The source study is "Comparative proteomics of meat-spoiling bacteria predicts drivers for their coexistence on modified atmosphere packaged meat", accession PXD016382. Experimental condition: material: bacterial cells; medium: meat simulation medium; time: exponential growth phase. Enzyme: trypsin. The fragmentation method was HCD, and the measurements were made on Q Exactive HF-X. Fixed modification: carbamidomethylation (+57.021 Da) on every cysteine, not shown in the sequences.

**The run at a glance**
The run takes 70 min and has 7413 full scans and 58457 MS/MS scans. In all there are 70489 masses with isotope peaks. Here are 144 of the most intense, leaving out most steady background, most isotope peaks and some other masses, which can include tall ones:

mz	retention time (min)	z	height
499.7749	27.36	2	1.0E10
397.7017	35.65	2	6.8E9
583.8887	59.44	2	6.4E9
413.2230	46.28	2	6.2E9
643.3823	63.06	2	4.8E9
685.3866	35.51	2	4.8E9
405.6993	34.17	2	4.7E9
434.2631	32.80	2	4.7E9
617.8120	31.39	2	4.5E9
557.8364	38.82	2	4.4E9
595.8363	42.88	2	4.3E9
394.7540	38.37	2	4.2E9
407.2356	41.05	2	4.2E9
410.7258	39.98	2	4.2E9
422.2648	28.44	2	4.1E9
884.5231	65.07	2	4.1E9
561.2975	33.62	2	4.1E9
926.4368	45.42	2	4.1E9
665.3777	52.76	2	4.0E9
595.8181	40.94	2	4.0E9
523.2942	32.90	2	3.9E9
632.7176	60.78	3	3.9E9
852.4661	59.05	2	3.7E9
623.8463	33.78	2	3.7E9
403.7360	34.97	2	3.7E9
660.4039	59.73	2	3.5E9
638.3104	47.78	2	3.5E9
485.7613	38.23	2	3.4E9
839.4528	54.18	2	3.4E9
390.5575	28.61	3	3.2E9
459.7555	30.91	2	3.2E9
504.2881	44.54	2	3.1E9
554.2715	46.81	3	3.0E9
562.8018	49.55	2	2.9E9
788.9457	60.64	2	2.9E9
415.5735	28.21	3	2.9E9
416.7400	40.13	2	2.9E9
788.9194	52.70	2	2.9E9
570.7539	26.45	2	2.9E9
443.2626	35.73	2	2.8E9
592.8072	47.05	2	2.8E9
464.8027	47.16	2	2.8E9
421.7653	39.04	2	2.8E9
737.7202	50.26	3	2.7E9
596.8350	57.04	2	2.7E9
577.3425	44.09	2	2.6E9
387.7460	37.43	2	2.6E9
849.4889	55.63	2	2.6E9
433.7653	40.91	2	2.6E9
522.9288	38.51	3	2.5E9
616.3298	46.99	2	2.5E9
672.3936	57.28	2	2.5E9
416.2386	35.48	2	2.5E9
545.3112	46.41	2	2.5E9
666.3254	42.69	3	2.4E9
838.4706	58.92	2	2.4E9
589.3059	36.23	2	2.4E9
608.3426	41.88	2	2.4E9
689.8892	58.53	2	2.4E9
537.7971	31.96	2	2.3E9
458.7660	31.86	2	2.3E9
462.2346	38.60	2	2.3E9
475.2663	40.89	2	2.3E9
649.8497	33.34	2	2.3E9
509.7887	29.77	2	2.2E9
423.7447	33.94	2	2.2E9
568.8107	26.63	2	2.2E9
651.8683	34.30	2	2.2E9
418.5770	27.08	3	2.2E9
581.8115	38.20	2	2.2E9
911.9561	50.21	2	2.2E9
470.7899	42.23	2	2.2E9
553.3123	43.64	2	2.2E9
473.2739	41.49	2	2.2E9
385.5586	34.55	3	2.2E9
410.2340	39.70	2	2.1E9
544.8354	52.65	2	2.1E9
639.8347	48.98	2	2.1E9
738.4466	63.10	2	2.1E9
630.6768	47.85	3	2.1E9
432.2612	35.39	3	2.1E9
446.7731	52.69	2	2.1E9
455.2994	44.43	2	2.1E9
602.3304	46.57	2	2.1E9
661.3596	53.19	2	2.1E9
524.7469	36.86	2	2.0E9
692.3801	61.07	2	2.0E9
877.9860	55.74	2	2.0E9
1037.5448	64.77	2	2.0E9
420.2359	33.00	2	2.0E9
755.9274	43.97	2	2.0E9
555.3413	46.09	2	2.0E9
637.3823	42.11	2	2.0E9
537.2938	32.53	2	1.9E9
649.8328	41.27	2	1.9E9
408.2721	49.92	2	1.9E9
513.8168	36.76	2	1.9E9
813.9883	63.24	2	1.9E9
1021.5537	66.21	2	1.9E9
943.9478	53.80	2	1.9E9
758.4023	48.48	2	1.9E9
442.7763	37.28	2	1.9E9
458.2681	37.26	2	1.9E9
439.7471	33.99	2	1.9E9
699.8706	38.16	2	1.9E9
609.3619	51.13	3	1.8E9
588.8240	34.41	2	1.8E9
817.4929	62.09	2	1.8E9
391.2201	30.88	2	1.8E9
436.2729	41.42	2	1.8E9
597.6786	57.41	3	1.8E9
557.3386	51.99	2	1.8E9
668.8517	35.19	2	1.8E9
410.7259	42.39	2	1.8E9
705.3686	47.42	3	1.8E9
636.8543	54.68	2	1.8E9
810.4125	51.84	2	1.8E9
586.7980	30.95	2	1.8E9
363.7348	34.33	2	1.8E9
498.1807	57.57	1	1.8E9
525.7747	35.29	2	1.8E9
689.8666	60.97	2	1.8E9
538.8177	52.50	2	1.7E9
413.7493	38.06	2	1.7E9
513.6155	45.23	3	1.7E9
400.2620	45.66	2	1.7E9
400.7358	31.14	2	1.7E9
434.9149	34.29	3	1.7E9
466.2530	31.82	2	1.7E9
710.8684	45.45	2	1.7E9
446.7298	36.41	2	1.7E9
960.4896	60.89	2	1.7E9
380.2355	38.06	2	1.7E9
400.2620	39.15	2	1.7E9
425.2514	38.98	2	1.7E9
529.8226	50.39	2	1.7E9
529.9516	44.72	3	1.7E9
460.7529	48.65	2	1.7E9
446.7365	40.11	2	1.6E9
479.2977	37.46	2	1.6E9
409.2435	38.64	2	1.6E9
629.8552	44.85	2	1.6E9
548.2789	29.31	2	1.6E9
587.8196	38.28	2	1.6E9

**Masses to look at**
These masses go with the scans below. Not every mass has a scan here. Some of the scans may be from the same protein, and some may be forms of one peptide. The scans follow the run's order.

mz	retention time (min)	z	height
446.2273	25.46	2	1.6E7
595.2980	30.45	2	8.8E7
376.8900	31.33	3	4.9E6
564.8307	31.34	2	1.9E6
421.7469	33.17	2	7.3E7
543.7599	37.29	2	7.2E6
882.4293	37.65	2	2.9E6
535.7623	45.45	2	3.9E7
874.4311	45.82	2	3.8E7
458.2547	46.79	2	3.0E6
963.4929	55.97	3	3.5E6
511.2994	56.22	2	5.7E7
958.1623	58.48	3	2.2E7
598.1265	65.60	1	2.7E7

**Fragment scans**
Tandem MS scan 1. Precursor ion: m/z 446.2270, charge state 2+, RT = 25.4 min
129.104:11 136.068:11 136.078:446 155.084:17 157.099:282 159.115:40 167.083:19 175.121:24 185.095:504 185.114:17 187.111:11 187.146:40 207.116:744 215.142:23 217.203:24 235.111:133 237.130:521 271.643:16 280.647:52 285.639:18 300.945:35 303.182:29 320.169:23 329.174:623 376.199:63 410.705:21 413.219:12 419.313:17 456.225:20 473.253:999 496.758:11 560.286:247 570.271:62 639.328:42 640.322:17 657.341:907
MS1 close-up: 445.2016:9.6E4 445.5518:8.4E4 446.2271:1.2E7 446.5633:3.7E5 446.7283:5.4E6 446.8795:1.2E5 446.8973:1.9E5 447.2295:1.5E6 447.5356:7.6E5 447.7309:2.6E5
Interpreted peaks:
y1 175.121
y4 376.199
y5 473.253
y5^2 237.130
y6 560.286
y6^2 280.647
y7 657.341
y7^2 329.174
y8^2 410.705
b2 235.111
y5-NH3 456.225
y6-H2O^2 271.643
y7-H2O 639.328
y7-H2O^2 320.169
a2 207.116
internal PG 155.084
internal PS-CO 157.099
internal PS-H2O 167.083
internal PS 185.095
imm. Y 136.078
Match: AYPSPGSGR
Match confidence: 0.99

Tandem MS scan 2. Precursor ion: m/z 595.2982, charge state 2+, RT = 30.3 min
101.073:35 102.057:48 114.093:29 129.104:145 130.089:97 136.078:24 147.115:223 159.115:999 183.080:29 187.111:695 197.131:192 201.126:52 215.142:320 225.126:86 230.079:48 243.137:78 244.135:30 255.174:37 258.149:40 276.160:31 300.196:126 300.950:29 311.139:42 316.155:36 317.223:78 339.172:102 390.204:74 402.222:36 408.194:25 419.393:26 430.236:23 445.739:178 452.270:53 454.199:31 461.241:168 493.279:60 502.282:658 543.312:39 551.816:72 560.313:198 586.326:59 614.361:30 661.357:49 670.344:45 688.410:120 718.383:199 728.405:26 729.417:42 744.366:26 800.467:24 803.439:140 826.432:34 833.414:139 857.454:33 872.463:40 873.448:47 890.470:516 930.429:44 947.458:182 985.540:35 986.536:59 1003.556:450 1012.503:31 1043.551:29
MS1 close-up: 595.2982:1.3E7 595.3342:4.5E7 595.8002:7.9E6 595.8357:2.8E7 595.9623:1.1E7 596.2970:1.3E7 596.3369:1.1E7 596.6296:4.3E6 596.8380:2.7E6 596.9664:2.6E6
Interpreted peaks:
y1 147.115
y3 317.223
y5 560.313
y6 661.357
y7 718.383
y8 833.414
y9 947.458
b2 243.137
y1-H2O 129.104
y1-NH3 130.089
y3-NH3 300.196
y9-NH3 930.429
b2-H2O 225.126
b3-H2O 339.172
b4-H2O 454.199
a1 102.057
a2 215.142
Match: ELNDGTNEGLK
Match confidence: 0.99
Probably mixed in: SVLSDKVANEK (2+), giving b2 187.111, y2 276.160, y3 390.204, y4 461.241, y6 688.410, b8 800.467, y7 803.439, y8 890.470, y9 1003.556, b10 1043.551

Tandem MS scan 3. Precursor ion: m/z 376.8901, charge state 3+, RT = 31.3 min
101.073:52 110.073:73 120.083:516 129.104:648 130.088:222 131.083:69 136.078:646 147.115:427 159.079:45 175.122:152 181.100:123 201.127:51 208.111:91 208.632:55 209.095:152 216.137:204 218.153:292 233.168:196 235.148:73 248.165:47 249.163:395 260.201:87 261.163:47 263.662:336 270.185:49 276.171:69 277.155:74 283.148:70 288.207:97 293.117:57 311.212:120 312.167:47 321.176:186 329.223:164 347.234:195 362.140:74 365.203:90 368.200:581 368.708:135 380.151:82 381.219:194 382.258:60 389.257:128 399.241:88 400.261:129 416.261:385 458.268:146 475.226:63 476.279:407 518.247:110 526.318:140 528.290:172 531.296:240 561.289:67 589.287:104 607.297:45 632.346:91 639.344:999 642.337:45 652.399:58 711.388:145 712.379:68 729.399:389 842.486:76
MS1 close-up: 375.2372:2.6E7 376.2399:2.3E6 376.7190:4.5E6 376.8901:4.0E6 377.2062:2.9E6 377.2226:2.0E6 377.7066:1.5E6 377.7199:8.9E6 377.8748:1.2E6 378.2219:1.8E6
Interpreted peaks:
y1 175.122
y2 288.207
y4 531.296
y5 632.346
y6 729.399
y6^2 365.203
y7 842.486
b2 159.079
b4 400.261
b5^2 249.163
y3-NH3 399.241
y6-H2O 711.388
y6-NH3 712.379
a2 131.083
imm. Q 101.073
Match: ASKLPTDQIR
Match confidence: 0.99

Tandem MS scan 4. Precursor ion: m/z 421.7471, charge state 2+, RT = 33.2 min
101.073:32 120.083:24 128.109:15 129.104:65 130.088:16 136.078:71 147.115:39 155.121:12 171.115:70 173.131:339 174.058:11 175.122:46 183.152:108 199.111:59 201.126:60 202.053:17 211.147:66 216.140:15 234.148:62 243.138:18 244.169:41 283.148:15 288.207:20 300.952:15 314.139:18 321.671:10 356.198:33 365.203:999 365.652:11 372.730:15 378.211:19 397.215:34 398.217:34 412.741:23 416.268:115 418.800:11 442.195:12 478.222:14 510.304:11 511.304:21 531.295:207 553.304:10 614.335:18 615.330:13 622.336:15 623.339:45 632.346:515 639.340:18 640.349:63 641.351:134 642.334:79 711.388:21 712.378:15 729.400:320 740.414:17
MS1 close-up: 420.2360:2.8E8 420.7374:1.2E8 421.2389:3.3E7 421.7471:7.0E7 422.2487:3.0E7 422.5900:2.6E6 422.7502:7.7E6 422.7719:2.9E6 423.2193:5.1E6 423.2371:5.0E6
Relative to scan 3, this peptide measures about 286.17 Da lighter. The peaks in common include scan 3's y1, y2, y4, y5, y6 and y6^2.
Interpreted peaks:
y1 175.122
y2 288.207
y3 416.268
y4 531.295
y5 632.346
y6 729.400
y6^2 365.203
b2 211.147
y5-H2O 614.335
y6-H2O 711.388
y6-NH3 712.378
y6-H2O^2 356.198
a2 183.152
p-H2O^2 412.741
internal PT-CO 171.115
internal PT 199.111
internal PTD 314.139
imm. Q 101.073
Match: LPTDQIR
Match confidence: 0.99

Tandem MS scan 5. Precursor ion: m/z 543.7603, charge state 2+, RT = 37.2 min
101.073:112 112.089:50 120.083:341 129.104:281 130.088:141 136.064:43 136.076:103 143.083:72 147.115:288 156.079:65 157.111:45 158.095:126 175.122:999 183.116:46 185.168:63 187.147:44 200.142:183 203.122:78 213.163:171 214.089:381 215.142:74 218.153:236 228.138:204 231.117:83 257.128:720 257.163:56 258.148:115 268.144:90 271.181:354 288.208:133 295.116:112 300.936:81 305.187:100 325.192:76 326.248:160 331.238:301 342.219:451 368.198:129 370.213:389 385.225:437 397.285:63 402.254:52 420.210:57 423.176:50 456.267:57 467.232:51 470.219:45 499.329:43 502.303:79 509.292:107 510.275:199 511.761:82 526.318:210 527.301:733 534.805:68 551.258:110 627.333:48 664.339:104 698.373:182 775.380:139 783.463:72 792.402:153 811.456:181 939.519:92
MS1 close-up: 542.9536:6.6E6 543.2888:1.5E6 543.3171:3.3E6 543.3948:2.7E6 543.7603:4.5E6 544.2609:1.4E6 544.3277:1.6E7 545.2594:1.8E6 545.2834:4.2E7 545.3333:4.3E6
Interpreted peaks:
y1 147.115
y2 218.153
y3 305.187
y4 420.210
y5 551.258
y6 664.339
y7 792.402
y8^2 470.219
b2 295.116
b3 423.176
y1-H2O 129.104
y1-NH3 130.088
y2-H2O 200.142
y7-NH3 775.380
b2-CH4SO 231.117
p-CH4SO^2 511.761
imm. Q 101.073
imm. F 120.083
Match: FM(ox)QLMDSAK
Match confidence: 0.99

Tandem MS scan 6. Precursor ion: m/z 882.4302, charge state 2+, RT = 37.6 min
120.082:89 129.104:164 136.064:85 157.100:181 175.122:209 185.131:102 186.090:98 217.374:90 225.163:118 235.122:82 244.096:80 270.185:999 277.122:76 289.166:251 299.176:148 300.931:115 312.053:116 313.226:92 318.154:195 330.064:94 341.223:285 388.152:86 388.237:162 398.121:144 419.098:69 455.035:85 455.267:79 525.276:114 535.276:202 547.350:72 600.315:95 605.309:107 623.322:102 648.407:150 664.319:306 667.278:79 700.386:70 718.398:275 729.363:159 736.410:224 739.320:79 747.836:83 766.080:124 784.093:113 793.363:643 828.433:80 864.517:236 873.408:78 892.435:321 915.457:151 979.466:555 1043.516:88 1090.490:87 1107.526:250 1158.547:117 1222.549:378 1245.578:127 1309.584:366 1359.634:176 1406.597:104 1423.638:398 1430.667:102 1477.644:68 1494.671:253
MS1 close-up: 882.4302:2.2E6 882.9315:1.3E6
Interpreted peaks:
y1 175.122
y2 289.166
y3 388.237
y4 535.276
y5 664.319
y6 793.363
y7 892.435
y8 979.466
y9 1107.526
y10 1222.549
y11 1309.584
y12 1423.638
y13 1494.671
y13^2 747.836
b2 157.100
b3 270.185
b4 341.223
b5 455.267
y5-CH4SO 600.315
y6-CH4SO 729.363
y7-CH4SO 828.433
y9-NH3 1090.490
y12-CH4SO 1359.634
y12-NH3 1406.597
y13-CH4SO 1430.667
y13-NH3 1477.644
y13-NH3^2 739.320
b6-NH3 525.276
a2 129.104
a4 313.226
internal IA 185.131
internal AN 186.090
internal DQ 244.096
internal IAN 299.176
internal ANSD 388.152
Match: GVIANSDQSVEEM(ox)VNR
Match confidence: 0.99

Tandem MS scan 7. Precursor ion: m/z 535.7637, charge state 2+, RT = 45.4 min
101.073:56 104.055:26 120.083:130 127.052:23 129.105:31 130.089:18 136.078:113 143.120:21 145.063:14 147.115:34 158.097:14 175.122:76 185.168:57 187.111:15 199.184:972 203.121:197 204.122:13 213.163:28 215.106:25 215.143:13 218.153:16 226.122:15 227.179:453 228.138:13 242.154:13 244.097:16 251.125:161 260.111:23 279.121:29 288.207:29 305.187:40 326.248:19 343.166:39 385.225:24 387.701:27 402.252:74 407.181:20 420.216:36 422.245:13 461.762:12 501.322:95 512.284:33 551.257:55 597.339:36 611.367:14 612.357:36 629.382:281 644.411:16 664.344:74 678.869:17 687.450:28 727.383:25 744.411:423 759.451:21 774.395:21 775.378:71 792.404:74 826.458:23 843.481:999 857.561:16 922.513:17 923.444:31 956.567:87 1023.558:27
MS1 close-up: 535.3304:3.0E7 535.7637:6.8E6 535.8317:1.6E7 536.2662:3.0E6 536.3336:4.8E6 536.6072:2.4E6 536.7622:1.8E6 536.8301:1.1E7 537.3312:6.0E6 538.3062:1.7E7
Against scan 5, this peptide measures about 15.99 Da lighter. Shared peaks include scan 5's y1, y2, y3, y4, y5, y6 and y7. Shifted by that mass: scan 5's b2 to 279.121, b3 to 407.181.
Interpreted peaks:
y1 147.115
y2 218.153
y3 305.187
y4 420.216
y5 551.257
y6 664.344
y7 792.404
y8 923.444
b2 279.121
b3 407.181
y1-H2O 129.105
y1-NH3 130.089
y7-H2O 774.395
y7-NH3 775.378
y7-H2O^2 387.701
a2 251.125
imm. Q 101.073
imm. M 104.055
imm. F 120.083
Match: FMQLMDSAK
Match confidence: 0.99
Probably mixed in: IIVDQVNLR (2+), giving y1 175.122, b2 227.179, y2 288.207, b3 326.248, y3 402.252, y4 501.322, y5 629.382, y6 744.411, y7 843.481, y8 956.567

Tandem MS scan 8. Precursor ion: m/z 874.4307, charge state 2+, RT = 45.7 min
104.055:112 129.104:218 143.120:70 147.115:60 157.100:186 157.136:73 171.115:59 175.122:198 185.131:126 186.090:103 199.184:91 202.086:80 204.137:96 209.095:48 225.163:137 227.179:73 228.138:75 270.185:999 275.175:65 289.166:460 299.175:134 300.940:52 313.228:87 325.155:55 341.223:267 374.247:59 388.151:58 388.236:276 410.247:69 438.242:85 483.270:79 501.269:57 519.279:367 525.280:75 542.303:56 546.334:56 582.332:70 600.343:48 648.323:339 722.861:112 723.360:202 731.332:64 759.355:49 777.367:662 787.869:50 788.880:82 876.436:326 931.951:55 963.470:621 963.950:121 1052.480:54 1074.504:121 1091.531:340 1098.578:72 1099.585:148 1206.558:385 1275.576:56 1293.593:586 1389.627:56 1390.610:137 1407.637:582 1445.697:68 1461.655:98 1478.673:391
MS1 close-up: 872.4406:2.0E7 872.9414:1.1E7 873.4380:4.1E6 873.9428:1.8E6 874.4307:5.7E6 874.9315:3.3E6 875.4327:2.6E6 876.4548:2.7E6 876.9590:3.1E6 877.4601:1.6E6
Compared with scan 6, the neutral mass is about 16.00 Da lighter. Shared peaks include scan 6's b2, b3, b4, y1, y2 and y3. Shifted by that mass: that scan's y4 to 519.279, y5 to 648.323, y6 to 777.367, y7 to 876.436, y8 to 963.470.
Interpreted peaks:
y1 175.122
y2 289.166
y3 388.236
y4 519.279
y5 648.323
y6 777.367
y7 876.436
y8 963.470
y9 1091.531
y10 1206.558
y11 1293.593
y12 1407.637
y13 1478.673
b2 157.100
b3 270.185
b4 341.223
b6 542.303
y4-H2O 501.269
y6-H2O 759.355
y9-NH3 1074.504
y11-H2O 1275.576
y12-H2O 1389.627
y12-NH3 1390.610
y13-NH3 1461.655
y13-NH3^2 731.332
y14-NH3^2 787.869
b5-NH3 438.242
b6-NH3 525.280
a2 129.104
a4 313.228
internal IA-CO 157.136
internal IA 185.131
internal AN 186.090
internal NS 202.086
internal IAN 299.175
internal ANSD 388.151
imm. M 104.055
Match: GVIANSDQSVEEMVNR
Match confidence: 0.99

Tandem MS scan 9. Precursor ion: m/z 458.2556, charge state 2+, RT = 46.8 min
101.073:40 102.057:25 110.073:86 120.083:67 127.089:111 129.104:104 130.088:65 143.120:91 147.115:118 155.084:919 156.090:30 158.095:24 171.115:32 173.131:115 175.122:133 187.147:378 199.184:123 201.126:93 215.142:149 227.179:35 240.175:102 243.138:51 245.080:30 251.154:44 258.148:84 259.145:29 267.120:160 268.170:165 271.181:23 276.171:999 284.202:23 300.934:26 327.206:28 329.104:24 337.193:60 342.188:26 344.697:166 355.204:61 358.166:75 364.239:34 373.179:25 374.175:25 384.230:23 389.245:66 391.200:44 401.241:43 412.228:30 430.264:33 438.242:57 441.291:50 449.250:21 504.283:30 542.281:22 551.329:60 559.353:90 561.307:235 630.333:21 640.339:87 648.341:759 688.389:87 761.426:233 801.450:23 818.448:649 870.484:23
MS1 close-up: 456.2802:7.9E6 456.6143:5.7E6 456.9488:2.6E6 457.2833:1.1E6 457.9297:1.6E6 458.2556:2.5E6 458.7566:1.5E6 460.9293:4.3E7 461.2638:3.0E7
Interpreted peaks:
y1 175.122
y2 276.171
y3 391.200
y4 504.283
y5 561.307
y6 648.341
y7 761.426
y8 818.448
b2 155.084
b3 268.170
b4 355.204
b5 412.228
b7 640.339
y1-NH3 158.095
y2-NH3 259.145
y3-NH3 374.175
y6-H2O 630.333
b4-H2O 337.193
a2 127.089
a3 240.175
a4 327.206
a5 384.230
p-H2O^2 449.250
internal GI-CO 143.120
internal GI 171.115
internal IS-CO 173.131
internal IS 201.126
internal GIS 258.148
internal SGID 373.179
Match: PGISGIDTR
Match confidence: 0.99

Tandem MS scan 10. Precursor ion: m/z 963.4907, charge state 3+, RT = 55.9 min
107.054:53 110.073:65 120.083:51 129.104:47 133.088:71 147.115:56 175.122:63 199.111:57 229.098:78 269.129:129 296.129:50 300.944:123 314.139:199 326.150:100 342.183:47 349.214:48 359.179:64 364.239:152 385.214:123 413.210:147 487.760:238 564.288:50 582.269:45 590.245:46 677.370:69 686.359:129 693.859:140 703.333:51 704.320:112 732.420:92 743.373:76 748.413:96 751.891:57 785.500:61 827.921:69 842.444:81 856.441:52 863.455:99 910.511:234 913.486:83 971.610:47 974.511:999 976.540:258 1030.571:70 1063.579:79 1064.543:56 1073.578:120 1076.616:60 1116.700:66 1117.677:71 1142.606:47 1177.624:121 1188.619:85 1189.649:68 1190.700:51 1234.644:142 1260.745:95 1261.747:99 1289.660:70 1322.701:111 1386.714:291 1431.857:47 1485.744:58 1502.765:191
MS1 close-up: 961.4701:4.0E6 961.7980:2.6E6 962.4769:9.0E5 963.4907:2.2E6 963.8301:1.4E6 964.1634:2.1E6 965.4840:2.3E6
Interpreted peaks:
y1 175.122
y4 564.288
y5 677.370
y6 748.413
y8 974.511
y8^2 487.760
y9 1073.578
y10 1188.619
y11 1289.660
y12 1386.714
y12^2 693.859
y15^2 827.921
b3 364.239
b7 732.420
b8 863.455
b9 976.540
b10 1063.579
b11 1177.624
b12 1234.644
b15 1502.765
b15^2 751.891
y8-CH4SO 910.511
b15-NH3 1485.744
b15-NH3^2 743.373
internal PT 199.111
internal NGP 269.129
internal PTD-H2O 296.129
internal PTD 314.139
internal NGPG 326.150
internal PTDV 413.210
imm. H 110.073
Match: LLHPDGVMLSNGPGNPTDVPEALEM(ox)IR
Match confidence: 0.90

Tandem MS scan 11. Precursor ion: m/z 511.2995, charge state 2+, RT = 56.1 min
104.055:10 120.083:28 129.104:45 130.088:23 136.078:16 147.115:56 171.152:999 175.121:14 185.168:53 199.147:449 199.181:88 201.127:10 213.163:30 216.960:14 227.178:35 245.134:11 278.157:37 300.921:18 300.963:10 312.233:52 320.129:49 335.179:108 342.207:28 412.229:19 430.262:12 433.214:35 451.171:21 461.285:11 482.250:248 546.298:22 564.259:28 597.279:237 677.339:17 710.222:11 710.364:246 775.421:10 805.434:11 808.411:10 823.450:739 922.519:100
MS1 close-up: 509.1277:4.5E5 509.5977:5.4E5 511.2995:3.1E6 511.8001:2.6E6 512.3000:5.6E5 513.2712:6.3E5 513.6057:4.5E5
Interpreted peaks:
y1 147.115
y2 278.157
y3 335.179
y4 482.250
y5 597.279
y6 710.364
y7 823.450
y7^2 412.229
y8 922.519
b2 199.147
b3 312.233
y1-H2O 129.104
y1-NH3 130.088
y7-H2O 805.434
a2 171.152
internal VL-CO 185.168
internal VL 213.163
internal LI 227.178
internal DFG 320.129
internal LID 342.207
internal IDFG 433.214
internal DFGM 451.171
imm. M 104.055
imm. F 120.083
Match: VVLIDFGMK
Match confidence: 0.99

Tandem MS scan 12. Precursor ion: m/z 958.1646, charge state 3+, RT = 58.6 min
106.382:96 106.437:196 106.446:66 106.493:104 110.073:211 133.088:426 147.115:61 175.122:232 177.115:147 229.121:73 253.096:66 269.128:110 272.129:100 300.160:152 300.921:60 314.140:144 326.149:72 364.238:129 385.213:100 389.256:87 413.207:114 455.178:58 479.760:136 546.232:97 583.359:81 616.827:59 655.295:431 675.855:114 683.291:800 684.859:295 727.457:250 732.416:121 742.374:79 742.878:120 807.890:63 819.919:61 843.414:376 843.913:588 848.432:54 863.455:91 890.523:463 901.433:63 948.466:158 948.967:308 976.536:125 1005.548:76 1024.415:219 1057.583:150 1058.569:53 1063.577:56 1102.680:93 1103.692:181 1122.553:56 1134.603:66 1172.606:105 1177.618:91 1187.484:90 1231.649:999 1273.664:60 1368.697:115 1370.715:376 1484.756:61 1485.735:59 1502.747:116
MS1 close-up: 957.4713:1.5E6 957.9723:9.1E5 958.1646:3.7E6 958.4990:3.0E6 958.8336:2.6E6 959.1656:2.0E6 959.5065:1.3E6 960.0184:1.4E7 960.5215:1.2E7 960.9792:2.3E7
Against scan 10, the neutral mass is about 15.98 Da lighter. The peaks in common include scan 10's b3, b7, b8, b9, b10, b11, b15 and y1. Moved by the same mass, divided by the ion's charge: that scan's y8^2 to 479.760, y9 to 1057.583, y11 to 1273.664, y12 to 1370.715, y15^2 to 819.919.
Interpreted peaks:
y1 175.122
y8^2 479.760
y9 1057.583
y10 1172.606
y11 1273.664
y12 1370.715
y13 1484.756
y13^2 742.878
y15^2 819.919
y16^2 848.432
y18^2 948.967
b3 364.238
b7 732.416
b8 863.455
b9 976.536
b10 1063.577
b11 1177.618
b15 1502.747
b15-NH3 1485.735
internal NGP 269.128
internal DGV 272.129
internal PTD 314.140
internal NGPG 326.149
internal PTDV 413.207
imm. H 110.073
Match: LLHPDGVMLSNGPGNPTDVPEALEMIR
Match confidence: 0.99

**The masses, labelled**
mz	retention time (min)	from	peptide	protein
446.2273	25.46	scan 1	AYPSPGSGR	pyrAA
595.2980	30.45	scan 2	ELNDGTNEGLK	pyrAA
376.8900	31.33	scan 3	ASKLPTDQIR	pyrAA
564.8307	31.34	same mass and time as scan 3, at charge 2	ASKLPTDQIR	pyrAA
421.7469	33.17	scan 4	LPTDQIR	pyrAA
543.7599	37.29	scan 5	FM(ox)QLMDSAK	pyrAA
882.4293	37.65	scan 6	GVIANSDQSVEEM(ox)VNR	pyrAA
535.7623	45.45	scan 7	FMQLMDSAK	pyrAA
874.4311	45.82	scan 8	GVIANSDQSVEEMVNR	pyrAA
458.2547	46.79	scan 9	PGISGIDTR	pyrAA
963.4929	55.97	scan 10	LLHPDGVMLSNGPGNPTDVPEALEM(ox)IR	pyrAA
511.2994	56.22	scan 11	VVLIDFGMK	pyrAA
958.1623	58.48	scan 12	LLHPDGVMLSNGPGNPTDVPEALEMIR	pyrAA
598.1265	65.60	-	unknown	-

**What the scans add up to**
- Scans 1, 2, 3, 4, 5, 6, 7, 8, 9, 10, 11 and 12: 9 peptides of Carbamoyl phosphate synthase small chain (pyrAA, A0A1D2JX70). These scans cover residues 107-115, 129-144, 147-156, 163-171, 173-181, 209-235, 310-320 and 349-357 of its 363 residues.